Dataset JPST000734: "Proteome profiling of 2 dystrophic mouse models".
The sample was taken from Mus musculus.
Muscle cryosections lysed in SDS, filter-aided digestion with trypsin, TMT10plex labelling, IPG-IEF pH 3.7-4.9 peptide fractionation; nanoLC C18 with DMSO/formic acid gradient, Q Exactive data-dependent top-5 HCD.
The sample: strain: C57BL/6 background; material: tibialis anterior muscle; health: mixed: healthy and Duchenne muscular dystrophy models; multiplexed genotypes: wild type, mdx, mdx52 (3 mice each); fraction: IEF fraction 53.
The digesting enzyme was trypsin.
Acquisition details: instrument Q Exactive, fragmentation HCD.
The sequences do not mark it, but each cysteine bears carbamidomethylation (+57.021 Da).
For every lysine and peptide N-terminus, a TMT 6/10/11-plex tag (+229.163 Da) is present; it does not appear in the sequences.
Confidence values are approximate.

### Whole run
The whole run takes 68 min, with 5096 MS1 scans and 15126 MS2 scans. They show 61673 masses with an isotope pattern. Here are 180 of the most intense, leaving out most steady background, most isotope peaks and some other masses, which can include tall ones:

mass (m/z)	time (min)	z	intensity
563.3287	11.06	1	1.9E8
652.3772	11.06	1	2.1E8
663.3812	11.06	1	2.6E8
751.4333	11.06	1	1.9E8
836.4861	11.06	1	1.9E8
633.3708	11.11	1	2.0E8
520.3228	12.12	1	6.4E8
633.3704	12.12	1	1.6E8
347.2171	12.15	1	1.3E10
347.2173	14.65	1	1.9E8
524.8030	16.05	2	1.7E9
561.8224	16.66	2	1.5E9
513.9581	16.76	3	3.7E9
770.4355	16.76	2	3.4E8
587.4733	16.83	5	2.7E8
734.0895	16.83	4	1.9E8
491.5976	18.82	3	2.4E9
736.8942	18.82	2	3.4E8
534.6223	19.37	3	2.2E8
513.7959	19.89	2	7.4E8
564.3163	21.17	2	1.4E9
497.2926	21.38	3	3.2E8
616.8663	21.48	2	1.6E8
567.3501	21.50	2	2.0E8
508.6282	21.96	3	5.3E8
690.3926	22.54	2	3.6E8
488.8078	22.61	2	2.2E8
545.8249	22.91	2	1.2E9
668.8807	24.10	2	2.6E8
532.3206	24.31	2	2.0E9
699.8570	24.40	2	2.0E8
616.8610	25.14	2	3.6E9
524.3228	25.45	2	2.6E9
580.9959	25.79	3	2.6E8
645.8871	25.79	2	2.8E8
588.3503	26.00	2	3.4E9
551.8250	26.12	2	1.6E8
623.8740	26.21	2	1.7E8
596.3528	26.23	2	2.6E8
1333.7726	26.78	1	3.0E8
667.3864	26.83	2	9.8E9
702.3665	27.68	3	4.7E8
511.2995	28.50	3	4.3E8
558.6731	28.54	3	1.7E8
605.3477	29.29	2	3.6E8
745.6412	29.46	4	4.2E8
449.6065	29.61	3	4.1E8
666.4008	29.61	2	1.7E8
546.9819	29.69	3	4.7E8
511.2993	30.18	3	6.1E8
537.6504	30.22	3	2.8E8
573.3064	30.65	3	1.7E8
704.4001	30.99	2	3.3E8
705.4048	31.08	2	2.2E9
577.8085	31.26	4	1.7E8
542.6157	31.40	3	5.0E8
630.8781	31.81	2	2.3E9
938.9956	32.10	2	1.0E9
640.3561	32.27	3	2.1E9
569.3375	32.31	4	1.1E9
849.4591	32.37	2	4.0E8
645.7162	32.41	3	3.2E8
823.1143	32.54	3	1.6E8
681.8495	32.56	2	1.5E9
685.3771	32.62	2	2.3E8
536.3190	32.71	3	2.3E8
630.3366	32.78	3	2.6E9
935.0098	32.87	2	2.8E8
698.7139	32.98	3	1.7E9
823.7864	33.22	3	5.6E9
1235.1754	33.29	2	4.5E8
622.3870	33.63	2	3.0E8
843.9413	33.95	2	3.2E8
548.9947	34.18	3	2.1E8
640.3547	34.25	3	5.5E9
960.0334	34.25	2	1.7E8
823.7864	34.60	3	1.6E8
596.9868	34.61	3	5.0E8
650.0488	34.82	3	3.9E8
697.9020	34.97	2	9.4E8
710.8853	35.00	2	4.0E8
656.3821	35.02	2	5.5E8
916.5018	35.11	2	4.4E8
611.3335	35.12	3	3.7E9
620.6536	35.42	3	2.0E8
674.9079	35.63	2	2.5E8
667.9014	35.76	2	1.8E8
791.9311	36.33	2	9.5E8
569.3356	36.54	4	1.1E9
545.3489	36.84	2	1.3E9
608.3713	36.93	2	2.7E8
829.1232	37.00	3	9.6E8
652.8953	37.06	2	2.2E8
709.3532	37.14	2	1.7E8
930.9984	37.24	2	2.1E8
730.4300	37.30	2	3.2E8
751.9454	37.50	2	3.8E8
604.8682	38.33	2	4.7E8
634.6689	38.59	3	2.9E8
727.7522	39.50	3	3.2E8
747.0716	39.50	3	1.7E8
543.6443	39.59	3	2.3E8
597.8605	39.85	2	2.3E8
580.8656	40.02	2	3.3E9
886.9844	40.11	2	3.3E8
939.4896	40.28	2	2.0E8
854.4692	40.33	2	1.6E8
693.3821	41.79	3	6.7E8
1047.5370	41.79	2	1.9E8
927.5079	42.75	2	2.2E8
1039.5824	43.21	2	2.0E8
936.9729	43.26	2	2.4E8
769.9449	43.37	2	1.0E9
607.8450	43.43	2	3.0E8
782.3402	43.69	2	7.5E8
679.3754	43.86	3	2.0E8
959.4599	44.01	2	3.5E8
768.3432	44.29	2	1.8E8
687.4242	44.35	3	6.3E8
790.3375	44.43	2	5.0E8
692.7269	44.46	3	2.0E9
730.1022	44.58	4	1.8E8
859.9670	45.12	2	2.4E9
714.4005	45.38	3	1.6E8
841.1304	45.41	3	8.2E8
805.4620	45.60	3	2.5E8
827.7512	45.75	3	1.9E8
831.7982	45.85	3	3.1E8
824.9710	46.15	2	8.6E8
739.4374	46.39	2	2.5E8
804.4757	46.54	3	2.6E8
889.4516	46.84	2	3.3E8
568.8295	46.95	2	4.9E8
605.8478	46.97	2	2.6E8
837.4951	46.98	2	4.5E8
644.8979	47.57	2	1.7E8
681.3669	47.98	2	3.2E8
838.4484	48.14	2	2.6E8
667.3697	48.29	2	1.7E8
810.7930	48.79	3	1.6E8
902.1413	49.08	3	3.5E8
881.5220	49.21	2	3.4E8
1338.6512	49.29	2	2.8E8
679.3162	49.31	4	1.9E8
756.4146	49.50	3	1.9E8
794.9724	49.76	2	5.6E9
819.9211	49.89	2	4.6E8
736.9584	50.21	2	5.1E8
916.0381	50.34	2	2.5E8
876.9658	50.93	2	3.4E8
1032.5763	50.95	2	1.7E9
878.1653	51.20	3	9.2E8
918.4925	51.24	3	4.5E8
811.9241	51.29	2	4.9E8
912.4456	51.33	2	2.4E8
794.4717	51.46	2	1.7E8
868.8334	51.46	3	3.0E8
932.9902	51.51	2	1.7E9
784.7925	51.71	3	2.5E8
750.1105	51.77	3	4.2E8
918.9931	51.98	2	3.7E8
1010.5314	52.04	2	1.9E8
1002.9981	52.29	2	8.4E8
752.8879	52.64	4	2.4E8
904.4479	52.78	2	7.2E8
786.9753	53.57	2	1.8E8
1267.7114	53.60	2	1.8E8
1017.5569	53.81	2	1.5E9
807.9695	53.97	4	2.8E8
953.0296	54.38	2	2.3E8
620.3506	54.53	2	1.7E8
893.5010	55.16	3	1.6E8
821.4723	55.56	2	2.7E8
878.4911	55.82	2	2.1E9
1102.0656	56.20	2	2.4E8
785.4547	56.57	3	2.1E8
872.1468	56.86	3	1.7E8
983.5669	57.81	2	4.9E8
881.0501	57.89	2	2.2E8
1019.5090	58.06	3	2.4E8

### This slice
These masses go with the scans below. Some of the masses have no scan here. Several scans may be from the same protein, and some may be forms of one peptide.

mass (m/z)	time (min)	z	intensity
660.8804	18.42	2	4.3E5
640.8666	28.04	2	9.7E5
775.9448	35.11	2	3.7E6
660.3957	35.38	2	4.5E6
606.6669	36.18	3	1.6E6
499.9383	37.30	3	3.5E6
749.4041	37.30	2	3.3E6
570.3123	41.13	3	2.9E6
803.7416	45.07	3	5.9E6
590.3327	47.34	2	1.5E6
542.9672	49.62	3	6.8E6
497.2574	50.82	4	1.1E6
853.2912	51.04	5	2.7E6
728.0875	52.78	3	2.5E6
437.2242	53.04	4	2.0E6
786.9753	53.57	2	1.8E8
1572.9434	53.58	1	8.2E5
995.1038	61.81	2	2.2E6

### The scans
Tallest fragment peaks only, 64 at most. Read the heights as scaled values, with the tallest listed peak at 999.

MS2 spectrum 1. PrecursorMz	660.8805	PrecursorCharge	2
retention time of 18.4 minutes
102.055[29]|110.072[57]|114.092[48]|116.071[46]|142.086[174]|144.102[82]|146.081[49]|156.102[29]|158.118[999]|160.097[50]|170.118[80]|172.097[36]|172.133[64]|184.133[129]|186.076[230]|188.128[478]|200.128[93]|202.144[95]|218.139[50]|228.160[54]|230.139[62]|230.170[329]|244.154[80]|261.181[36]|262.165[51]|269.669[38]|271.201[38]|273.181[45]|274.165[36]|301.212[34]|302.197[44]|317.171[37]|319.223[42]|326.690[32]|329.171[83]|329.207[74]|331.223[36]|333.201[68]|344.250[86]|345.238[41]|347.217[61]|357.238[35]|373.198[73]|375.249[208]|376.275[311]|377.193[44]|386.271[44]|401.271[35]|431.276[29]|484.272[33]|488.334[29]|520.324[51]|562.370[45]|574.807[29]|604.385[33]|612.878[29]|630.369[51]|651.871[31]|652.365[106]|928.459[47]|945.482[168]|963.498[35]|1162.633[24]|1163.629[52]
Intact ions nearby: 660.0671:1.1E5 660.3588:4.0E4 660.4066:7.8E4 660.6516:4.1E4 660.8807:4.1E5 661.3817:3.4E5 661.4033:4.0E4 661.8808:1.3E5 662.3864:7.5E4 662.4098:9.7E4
Call: RDSELDK
How sure: leaning, 70%
Peak assignments: 230.170 = tag ion | 376.275 = y1+ | 945.482 = b6+ | 652.365 = parent-NH3++ | 928.459 = b6-NH3+ | 386.271 = b1+ | 484.272 = b2-NH3+ | 604.385 = y3+ | 651.871 = parent-H2O++ | 102.055 = Imm-E

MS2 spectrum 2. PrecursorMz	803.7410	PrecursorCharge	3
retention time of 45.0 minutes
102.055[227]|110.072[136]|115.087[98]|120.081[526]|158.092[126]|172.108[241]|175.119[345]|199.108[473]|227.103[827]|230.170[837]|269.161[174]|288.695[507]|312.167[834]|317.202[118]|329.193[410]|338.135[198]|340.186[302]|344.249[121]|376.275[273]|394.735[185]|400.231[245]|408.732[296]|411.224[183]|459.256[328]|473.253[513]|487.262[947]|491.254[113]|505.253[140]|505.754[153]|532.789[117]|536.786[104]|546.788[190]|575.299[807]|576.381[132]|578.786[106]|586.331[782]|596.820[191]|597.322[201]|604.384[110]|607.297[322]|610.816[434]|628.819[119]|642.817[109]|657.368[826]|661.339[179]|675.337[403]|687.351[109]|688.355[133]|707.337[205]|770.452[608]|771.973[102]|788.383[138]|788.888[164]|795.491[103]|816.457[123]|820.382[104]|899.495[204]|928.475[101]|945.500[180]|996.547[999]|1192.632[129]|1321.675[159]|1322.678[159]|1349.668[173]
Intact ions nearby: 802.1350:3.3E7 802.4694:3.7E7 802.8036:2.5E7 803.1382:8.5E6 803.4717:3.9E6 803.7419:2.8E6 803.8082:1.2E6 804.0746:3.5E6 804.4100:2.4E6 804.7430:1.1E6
Call: RAFM[Oxidation]EEFGAEPELAVSAPGR
How sure: confident, 99%
Peak assignments: 996.547 = y10+ | 487.262 = y5+ | 230.170 = tag ion | 312.167 = y3-NH3+ | 227.103 = EP internal | 657.368 = y7+ | 586.331 = y6+ | 770.452 = y8+ | 120.081 = Imm-F | 199.108 = EP-CO internal | 329.193 = y3+ | 175.119 = y1+ | 607.297 = b8++ | 340.186 = PEL internal | 400.231 = y4+ | 102.055 = Imm-E | 707.337 = b10++ | 899.495 = y9+ | 597.322 = PELAVS internal | 411.224 = PELA internal | 945.500 = b6-CH4SO+ | 1349.668 = b10-CH4SO+ | 505.754 = b6++ isotope | 505.253 = b6++ | 576.381 = a3+ | 158.092 = y1-NH3+ | 816.457 = b5-CH4SO+ | 642.817 = b9++ | 578.786 = b7++ | 820.382 = b12++

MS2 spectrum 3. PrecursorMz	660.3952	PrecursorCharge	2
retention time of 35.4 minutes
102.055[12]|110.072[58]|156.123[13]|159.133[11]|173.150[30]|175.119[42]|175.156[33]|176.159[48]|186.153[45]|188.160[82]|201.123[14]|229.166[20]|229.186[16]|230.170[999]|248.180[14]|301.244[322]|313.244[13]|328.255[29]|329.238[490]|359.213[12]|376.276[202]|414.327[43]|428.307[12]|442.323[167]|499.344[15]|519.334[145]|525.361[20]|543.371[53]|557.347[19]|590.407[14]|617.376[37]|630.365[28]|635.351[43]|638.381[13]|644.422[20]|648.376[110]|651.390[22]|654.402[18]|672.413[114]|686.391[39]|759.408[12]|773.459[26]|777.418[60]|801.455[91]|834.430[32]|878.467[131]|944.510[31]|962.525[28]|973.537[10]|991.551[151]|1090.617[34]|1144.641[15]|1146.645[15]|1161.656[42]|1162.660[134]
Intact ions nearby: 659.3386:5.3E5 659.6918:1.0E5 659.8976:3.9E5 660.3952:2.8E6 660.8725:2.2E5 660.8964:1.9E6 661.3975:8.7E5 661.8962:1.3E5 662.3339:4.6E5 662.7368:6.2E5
Call: VITEEE[Methyl]K
How sure: fairly confident, 85%
Other possibilities: VLTEEE[Methyl]K, doubtful, 5%
Peak assignments, taking the likeliest candidate: 230.170 = tag ion | 329.238 = b1+ | 301.244 = a1+ | 376.276 = y1+ | 442.323 = b2+ | 991.551 = y6+ | 519.334 = y2+ | 878.467 = y5+ | 672.413 = b4+ | 648.376 = y3+ | 801.455 = b5+ | 777.418 = y4+ | 543.371 = b3+ | 414.327 = a2+ | 944.510 = b6+ | 630.365 = y3-H2O+ | 773.459 = a5+ | 651.390 = parent-H2O++ | 525.361 = b3-H2O+ | 644.422 = a4+ | 654.402 = b4-H2O+ | 759.408 = y4-H2O+ | 102.055 = Imm-E | 973.537 = y6-H2O+

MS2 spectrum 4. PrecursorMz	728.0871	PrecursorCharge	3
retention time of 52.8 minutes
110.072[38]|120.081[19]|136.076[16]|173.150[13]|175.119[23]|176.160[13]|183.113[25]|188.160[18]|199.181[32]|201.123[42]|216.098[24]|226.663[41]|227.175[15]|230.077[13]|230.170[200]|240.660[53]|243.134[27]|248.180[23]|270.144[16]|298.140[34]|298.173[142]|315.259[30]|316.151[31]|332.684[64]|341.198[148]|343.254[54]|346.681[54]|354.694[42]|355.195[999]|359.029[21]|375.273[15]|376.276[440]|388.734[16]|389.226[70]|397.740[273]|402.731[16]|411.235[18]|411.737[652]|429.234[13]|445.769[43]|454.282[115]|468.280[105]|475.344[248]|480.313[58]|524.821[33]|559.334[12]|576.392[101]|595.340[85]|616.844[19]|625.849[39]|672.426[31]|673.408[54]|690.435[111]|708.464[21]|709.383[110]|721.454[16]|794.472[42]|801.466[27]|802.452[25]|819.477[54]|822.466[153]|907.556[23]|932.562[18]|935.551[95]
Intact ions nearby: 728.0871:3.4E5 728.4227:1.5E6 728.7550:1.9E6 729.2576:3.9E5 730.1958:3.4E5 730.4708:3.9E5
Call: LHDNLIISDLENTVK
How sure: confident, 99%
Peak assignments: 355.195 = b4++ | 411.737 = b5++ | 376.276 = y1+ | 475.344 = y2+ | 230.170 = tag ion | 822.466 = b5+ | 298.173 = b3++ | 690.435 = y4+ | 709.383 = b4+ | 468.280 = b6++ | 576.392 = y3+ | 935.551 = b6+ | 595.340 = b3+ | 480.313 = b2+ | 673.408 = y4-NH3+ | 343.254 = b1+ | 346.681 = b4-NH3++ | 819.477 = y5+ | 240.660 = b2++ | 201.123 = IS internal | 794.472 = a5+ | 625.849 = b9++ | 110.072 = Imm-H | 298.140 = ISD-H2O internal | 524.821 = b7++ | 199.181 = LI-CO internal | 316.151 = ISD internal | 672.426 = y4-H2O+ | 315.259 = a1+ | 243.134 = LE internal | 801.466 = y5-H2O+ | 802.452 = y5-NH3+ | 183.113 = IS-H2O internal | 216.098 = NT internal | 907.556 = a6+ | 616.844 = b9-H2O++ | 932.562 = y6+ | 402.731 = b5-H2O++ | 227.175 = LI internal | 429.234 = IISD internal | 230.077 = DN internal | 559.334 = b8-H2O++

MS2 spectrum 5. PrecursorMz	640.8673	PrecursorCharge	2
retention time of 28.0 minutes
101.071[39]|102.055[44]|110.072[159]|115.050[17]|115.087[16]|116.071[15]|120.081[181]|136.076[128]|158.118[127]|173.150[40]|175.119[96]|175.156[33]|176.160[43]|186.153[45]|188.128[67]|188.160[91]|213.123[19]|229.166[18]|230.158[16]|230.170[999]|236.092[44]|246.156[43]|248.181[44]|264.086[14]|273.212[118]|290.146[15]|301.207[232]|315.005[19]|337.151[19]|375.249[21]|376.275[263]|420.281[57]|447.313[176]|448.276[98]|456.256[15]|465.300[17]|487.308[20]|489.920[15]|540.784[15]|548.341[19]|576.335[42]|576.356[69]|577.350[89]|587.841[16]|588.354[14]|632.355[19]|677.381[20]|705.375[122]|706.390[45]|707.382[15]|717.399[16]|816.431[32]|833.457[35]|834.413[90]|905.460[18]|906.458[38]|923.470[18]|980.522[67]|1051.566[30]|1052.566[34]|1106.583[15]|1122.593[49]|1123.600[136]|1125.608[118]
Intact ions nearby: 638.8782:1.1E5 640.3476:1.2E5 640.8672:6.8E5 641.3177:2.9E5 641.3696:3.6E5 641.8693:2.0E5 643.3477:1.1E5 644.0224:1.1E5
Call: AFQEEAK
How sure: confident, 99%
Peak assignments: 230.170 = tag ion | 376.275 = y1+ | 301.207 = b1+ | 120.081 = Imm-F | 447.313 = y2+ | 705.375 = b4+ | 273.212 = a1+ | 448.276 = b2+ | 834.413 = b5+ | 576.356 = y3+ | 980.522 = y6+ | 420.281 = a2+ | 102.055 = Imm-E | 576.335 = b3+ | 101.071 = Imm-Q | 833.457 = y5+ | 816.431 = y5-NH3+ | 677.381 = a4+ | 632.355 = parent-NH3++ | 548.341 = a3+ | 905.460 = b6+

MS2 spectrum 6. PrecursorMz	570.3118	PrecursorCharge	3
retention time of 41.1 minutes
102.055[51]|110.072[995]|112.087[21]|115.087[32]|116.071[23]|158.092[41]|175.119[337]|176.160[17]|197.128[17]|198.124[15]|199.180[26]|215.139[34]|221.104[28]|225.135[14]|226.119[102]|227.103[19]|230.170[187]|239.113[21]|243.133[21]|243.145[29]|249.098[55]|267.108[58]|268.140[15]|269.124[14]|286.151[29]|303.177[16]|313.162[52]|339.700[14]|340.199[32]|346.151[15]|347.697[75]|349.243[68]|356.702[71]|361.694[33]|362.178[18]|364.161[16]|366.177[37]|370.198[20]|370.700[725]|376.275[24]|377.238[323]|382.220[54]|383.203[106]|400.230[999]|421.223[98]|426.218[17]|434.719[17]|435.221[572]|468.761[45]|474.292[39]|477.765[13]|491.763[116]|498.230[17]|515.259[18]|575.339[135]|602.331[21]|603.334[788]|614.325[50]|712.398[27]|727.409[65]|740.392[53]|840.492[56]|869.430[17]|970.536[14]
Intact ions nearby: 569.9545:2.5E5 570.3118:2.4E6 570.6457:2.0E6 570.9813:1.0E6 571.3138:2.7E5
Call: FPEHELIVDPQR
How sure: confident, 99%
Peak assignments: 400.230 = y3+ | 110.072 = Imm-H | 603.334 = b3+ | 370.700 = b4++ | 435.221 = b5++ | 175.119 = y1+ | 377.238 = b1+ | 230.170 = tag ion | 575.339 = a3+ | 491.763 = b6++ | 383.203 = y3-NH3+ | 226.119 = PQ internal | 349.243 = a1+ | 727.409 = y6+ | 267.108 = EH internal | 840.492 = y7+ | 249.098 = EH-H2O internal | 382.220 = y3-H2O+ | 740.392 = b4+ | 102.055 = Imm-E | 614.325 = y5+ | 158.092 = y1-NH3+ | 474.292 = b2+ | 215.139 = EL-CO internal | 361.694 = b4-H2O++ | 286.151 = y2-NH3+ | 712.398 = a4+ | 243.133 = EL internal | 112.087 = Imm-R-NH3 | 239.113 = EH-CO internal | 227.103 = PE internal | 515.259 = y4+ | 426.218 = b5-H2O++ | 869.430 = b5+ | 498.230 = y4-NH3+ | 303.177 = y2+ | 364.161 = PEH internal | 346.151 = PEH-H2O internal | 198.124 = PQ-CO internal

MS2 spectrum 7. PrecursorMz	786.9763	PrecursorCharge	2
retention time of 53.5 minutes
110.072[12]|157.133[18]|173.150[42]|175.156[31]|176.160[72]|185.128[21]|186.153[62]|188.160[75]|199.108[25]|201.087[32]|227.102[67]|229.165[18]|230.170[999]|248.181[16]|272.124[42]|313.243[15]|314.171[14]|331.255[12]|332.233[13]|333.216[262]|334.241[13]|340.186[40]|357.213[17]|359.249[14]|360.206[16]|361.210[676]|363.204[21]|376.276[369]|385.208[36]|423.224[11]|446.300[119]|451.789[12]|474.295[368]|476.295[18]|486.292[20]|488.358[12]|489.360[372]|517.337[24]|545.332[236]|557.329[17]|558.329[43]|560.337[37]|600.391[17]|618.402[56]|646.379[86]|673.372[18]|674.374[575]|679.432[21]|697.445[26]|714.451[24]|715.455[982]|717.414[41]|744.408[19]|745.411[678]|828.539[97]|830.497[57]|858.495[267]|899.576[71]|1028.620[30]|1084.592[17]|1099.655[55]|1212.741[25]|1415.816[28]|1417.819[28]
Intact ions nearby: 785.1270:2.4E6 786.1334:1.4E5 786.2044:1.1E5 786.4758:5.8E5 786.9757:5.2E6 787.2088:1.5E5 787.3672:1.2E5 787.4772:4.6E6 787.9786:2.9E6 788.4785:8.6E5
Call: MIAEAIPELK
How sure: confident, 99%
Peak assignments: 230.170 = tag ion | 715.455 = y4+ | 745.411 = b5+ | 361.210 = b1+ | 674.374 = b4+ | 489.360 = y2+ | 376.276 = y1+ | 474.295 = b2+ | 858.495 = b6+ | 333.216 = a1+ | 545.332 = b3+ | 446.300 = a2+ | 828.539 = y5+ | 646.379 = a4+ | 899.576 = y6+ | 227.102 = PE internal | 830.497 = a6+ | 618.402 = y3+ | 1099.655 = y8+ | 272.124 = AEA internal | 717.414 = a5+ | 340.186 = IPE internal | 385.208 = IAEA internal | 201.087 = AE internal | 1028.620 = y7+ | 697.445 = y4-H2O+ | 199.108 = PE-CO internal | 1212.741 = y9+ | 517.337 = a3+ | 185.128 = IA internal | 157.133 = IA-CO internal | 600.391 = y3-H2O+ | 1084.592 = b8+ | 314.171 = IAE internal | 359.249 = y1-NH3+

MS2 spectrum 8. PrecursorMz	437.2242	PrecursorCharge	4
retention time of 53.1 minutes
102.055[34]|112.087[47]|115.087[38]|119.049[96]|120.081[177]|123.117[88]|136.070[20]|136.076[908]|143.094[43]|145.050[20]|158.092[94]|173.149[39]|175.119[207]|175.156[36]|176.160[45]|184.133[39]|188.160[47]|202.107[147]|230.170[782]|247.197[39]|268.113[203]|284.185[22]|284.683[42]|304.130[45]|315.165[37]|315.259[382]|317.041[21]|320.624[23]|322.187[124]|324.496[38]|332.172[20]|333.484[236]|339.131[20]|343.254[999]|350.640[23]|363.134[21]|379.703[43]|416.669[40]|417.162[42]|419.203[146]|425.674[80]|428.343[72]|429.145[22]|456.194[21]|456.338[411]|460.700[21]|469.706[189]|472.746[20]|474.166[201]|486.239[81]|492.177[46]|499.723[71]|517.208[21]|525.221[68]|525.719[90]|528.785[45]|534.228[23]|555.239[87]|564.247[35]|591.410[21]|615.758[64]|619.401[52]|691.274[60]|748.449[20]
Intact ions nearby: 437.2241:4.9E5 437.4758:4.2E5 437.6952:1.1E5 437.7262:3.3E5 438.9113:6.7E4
Call: LLYEANLPENFR, carrying a calcium ion in place of two protons (+37.947 Da) at an undetermined site
How sure: fairly confident, 90%
Peak assignments: 343.254 = b1+ | 136.076 = Imm-Y | 230.170 = tag ion | 456.338 = b2+ | 315.259 = a1+ | 175.119 = y1+ | 120.081 = Imm-F | 419.203 = y3-NH3+ | 322.187 = y2+ | 158.092 = y1-NH3+ | 555.239 = y9-H2O++ | 428.343 = a2+ | 499.723 = y8++ | 619.401 = b3+ | 112.087 = Imm-R-NH3 | 492.177 = NLPE[Cation:Ca] internal | 564.247 = y9++ | 102.055 = Imm-E | 350.640 = y5++ | 591.410 = a3+ | 748.449 = b4+

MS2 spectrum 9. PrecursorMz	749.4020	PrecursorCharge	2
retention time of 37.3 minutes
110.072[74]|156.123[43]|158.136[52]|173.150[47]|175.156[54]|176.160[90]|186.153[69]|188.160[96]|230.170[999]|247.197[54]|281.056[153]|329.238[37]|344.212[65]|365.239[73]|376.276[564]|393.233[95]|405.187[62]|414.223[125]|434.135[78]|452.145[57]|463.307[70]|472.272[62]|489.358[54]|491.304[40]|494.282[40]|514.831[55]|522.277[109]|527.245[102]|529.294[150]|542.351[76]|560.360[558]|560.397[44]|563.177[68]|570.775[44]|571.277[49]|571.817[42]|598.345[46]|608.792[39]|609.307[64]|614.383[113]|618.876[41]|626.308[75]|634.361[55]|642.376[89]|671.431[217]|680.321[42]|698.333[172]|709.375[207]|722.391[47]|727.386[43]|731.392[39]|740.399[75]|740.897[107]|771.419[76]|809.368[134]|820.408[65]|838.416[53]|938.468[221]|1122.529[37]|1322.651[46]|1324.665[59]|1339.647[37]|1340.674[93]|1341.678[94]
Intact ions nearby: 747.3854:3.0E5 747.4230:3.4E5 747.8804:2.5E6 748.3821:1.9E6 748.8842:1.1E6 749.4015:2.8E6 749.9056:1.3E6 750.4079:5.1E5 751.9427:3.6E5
Call: NQGIEEALK with a calcium ion in place of two protons (+37.947 Da); the site is not settled
How sure: fairly confident, 90%
Peak assignments: 230.170 = tag ion | 376.276 = y1+ | 671.431 = y4-H2O+ | 529.294 = b3+ | 809.368 = b5+ | 614.383 = a4+ | 740.897 = parent-NH3++ | 642.376 = b4+ | 740.399 = parent-H2O++ | 344.212 = b1+ | 472.272 = b2+ | 489.358 = y2+ | 838.416 = y5-H2O+ | 560.397 = y3+ | 1122.529 = b8+

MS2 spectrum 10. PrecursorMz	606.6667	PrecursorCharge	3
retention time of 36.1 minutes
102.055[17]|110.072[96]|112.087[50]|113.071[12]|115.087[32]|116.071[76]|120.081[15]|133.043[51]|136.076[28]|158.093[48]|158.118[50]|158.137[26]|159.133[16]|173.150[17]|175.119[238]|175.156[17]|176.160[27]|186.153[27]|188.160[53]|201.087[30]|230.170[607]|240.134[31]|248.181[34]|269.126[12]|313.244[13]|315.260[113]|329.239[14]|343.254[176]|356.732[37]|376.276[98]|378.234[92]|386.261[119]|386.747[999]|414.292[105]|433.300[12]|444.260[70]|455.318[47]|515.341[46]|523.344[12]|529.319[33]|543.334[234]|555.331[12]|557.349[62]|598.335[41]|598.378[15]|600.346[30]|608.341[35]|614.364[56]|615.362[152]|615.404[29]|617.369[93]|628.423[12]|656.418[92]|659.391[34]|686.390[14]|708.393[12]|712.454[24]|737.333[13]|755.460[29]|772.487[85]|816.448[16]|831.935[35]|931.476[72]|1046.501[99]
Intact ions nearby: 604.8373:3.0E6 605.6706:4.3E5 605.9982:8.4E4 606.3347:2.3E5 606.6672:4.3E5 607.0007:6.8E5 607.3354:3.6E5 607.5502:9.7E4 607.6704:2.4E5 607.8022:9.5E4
Call: IAELCDDPKE[Methyl]R
How sure: fairly confident, 90%
Peak assignments: 386.747 = y4++ | 230.170 = tag ion | 175.119 = y1+ | 543.334 = b3+ | 343.254 = b1+ | 315.260 = a1+ | 414.292 = b2+ | 1046.501 = b7+ | 378.234 = y4-NH3++ | 656.418 = b4+ | 772.487 = y4+ | 931.476 = b6+ | 444.260 = y5++ | 133.043 = Imm-C(cam) | 112.087 = Imm-R-NH3 | 158.093 = y1-NH3+ | 455.318 = PK internal | 515.341 = a3+ | 201.087 = AE internal | 755.460 = y4-NH3+ | 102.055 = Imm-E | 816.448 = b5+ | 598.378 = PKE[Methyl] internal | 628.423 = a4+

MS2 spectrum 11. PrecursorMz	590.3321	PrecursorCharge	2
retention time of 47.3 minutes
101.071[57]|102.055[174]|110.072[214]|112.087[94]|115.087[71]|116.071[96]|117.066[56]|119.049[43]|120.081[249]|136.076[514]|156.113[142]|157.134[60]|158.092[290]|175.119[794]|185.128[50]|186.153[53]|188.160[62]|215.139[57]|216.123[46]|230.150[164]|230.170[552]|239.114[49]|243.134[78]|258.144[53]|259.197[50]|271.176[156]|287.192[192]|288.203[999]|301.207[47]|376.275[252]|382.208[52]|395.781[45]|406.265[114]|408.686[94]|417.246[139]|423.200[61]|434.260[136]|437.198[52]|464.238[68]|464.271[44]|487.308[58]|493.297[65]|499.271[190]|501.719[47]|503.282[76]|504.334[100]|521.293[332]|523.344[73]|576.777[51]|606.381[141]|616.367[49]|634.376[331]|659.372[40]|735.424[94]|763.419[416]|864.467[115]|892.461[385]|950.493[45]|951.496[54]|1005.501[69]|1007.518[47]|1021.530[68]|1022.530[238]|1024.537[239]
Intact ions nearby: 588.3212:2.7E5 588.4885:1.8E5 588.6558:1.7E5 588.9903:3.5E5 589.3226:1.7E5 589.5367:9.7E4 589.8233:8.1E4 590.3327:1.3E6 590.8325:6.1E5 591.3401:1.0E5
Call: GFSLEELR
How sure: confident, 99%
Peak assignments: 288.203 = y2+ | 175.119 = y1+ | 230.170 = tag ion | 763.419 = b5+ | 892.461 = b6+ | 521.293 = b3+ | 634.376 = b4+ | 158.092 = y1-NH3+ | 120.081 = Imm-F | 287.192 = b1+ | 102.055 = Imm-E | 271.176 = y2-NH3+ | 606.381 = a4+ | 417.246 = y3+ | 434.260 = b2+ | 864.467 = a6+ | 406.265 = a2+ | 112.087 = Imm-R-NH3 | 735.424 = a5+ | 243.134 = LE internal | 503.282 = b3-H2O+ | 493.297 = a3+ | 215.139 = LE-CO internal | 259.197 = a1+ | 616.367 = b4-H2O+ | 659.372 = y5+

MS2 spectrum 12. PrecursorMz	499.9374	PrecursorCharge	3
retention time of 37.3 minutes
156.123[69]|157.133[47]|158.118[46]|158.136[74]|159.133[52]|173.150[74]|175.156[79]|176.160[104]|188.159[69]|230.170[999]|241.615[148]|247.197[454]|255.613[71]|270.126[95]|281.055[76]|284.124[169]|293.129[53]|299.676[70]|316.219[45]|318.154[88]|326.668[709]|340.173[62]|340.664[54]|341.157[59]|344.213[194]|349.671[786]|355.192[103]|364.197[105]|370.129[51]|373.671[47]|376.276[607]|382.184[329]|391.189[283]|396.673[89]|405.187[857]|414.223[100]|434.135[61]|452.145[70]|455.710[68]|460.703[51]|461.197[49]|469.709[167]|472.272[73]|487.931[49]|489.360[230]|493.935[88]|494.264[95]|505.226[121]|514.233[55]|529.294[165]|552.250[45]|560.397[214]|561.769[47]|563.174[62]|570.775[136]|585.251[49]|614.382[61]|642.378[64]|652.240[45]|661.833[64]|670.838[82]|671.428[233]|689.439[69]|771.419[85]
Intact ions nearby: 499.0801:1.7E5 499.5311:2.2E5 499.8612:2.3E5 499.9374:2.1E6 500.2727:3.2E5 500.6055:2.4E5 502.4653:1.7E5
The same neutral mass as scan 9, at another charge and at about the same time. The peaks in common include scan 9's b1+, b2+, b3+, b4+, y1+, y2+ and y3+.
Call: NQGIEEALK with a calcium ion in place of two protons (+37.947 Da); the site is not settled
How sure: fairly confident, 90%
Peak assignments: 230.170 = tag ion | 376.276 = y1+ | 671.428 = y4-H2O+ | 489.360 = y2+ | 560.397 = y3+ | 344.213 = b1+ | 529.294 = b3+ | 494.264 = parent-NH3+++ | 493.935 = parent-H2O+++ | 472.272 = b2+ | 689.439 = y4+ | 642.378 = b4+ | 614.382 = a4+ | 316.219 = a1+

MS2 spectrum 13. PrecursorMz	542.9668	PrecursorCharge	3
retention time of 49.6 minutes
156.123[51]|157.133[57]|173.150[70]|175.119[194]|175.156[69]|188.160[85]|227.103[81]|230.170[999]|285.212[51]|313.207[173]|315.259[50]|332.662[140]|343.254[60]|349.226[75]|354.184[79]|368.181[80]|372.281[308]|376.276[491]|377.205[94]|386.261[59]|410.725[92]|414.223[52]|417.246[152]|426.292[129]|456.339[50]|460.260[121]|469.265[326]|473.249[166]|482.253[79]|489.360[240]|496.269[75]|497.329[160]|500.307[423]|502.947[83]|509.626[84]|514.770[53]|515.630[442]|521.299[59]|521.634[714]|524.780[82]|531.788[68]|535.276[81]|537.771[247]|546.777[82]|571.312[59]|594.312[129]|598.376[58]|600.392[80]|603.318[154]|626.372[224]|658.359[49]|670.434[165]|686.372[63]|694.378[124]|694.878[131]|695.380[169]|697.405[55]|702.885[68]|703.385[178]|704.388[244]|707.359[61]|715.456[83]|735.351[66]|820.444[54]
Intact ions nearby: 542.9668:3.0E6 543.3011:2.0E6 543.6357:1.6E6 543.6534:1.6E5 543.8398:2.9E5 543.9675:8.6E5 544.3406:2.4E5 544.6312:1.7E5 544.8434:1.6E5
Call: unknown

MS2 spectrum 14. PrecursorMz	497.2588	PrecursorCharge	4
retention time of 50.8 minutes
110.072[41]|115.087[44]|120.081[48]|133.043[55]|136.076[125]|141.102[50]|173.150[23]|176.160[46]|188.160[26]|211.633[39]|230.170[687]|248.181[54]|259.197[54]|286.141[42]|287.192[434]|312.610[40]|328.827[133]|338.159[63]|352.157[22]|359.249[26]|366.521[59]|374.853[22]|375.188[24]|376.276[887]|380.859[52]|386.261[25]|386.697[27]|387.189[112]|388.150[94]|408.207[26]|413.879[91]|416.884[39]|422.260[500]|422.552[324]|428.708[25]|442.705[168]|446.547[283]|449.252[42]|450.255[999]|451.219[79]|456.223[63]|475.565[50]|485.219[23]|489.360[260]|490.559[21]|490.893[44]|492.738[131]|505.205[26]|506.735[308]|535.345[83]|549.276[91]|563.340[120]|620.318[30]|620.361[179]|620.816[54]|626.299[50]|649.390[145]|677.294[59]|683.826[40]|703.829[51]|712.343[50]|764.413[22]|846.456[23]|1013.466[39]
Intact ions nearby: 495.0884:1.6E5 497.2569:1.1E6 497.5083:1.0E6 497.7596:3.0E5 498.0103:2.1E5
Call: GYLGPEQLPDCLK with a calcium ion in place of two protons (+37.947 Da); the site is not settled
How sure: fairly confident, 90%
Peak assignments: 450.255 = b2+ | 376.276 = y1+ | 230.170 = tag ion | 422.260 = a2+ | 287.192 = b1+ | 489.360 = y2+ | 620.361 = b4+ | 649.390 = y3+ | 136.076 = Imm-Y | 563.340 = b3+ | 535.345 = a3+ | 133.043 = Imm-C(cam) | 259.197 = a1+ | 703.829 = y10-NH3++ | 626.299 = y8-H2O++ | 712.343 = y10++ | 683.826 = y9++ | 359.249 = y1-NH3+ | 764.413 = y4+

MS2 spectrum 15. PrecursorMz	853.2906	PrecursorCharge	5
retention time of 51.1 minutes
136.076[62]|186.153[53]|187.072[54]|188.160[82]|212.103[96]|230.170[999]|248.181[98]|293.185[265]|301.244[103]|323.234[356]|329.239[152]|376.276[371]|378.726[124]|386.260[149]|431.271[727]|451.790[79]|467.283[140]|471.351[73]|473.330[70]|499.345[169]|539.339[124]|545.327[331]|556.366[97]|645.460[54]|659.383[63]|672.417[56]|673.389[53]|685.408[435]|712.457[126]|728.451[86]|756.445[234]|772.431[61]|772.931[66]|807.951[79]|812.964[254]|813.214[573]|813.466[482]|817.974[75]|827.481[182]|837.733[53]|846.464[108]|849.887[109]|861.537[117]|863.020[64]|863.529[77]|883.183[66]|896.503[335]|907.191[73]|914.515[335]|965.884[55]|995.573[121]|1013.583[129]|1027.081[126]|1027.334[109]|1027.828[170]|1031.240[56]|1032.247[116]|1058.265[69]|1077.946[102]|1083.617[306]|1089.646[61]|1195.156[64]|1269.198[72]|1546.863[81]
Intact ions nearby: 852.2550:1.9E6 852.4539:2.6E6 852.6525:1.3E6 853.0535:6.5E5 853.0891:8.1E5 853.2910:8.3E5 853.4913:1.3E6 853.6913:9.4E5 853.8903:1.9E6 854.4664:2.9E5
Call: unidentified

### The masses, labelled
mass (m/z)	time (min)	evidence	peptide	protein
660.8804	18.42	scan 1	RDSELDK (uncertain)	Ppm1b, if the peptide is right
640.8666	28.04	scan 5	AFQEEAK	Specc1l
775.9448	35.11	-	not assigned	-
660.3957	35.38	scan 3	VITEEE[Methyl]K	Rpl13 (or a close relative)
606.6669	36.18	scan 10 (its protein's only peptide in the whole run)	IAELCDDPKE[Methyl]R	Vcl (rests on one peptide)
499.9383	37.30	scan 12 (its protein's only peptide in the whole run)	NQGIEEALK, carrying a calcium ion in place of two protons (+37.947 Da) at an undetermined site	Vcl (rests on one peptide)
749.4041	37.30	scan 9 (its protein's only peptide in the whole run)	NQGIEEALK with a calcium ion in place of two protons (+37.947 Da); the site is not settled	Vcl (rests on one peptide)
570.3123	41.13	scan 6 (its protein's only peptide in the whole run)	FPEHELIVDPQR	Hyou1 (rests on one peptide)
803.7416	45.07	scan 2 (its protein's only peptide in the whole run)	RAFM[Oxidation]EEFGAEPELAVSAPGR	Galk1 (rests on one peptide)
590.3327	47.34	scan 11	GFSLEELR	Rpl13
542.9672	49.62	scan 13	not assigned	-
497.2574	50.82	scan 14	GYLGPEQLPDCLK, carrying a calcium ion in place of two protons (+37.947 Da) at an undetermined site	Mdh2
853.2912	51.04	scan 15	not assigned	-
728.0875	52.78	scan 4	LHDNLIISDLENTVK	Specc1l
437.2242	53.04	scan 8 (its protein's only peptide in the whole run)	LLYEANLPENFR + a calcium ion in place of two protons (+37.947 Da) (site open)	Smap1 (rests on one peptide)
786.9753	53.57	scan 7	MIAEAIPELK	Mdh2
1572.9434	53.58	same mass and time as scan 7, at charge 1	MIAEAIPELK	Mdh2
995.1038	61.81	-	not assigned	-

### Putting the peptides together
- Scans 3 and 11: 2 peptides of Large ribosomal subunit protein eL13 (Rpl13, P47963). These scans cover residues 75-82 and 168-174 of its 211 residues. 1 of the peptides could also come from a close relative.
- Scans 4 and 5: 2 peptides of Cytospin-A (Specc1l, Q2KN98). These scans cover residues 654-660 and 706-720 of its 1118 residues.
- Scans 7 and 14: 2 peptides of Malate dehydrogenase, mitochondrial (Mdh2, P08249). These scans cover residues 79-91 and 315-324 of its 338 residues.
- Scans 9, 10 and 12: 2 peptides of Vinculin (Vcl, Q64727). These scans cover residues 220-228 and 418-428 of its 1066 residues.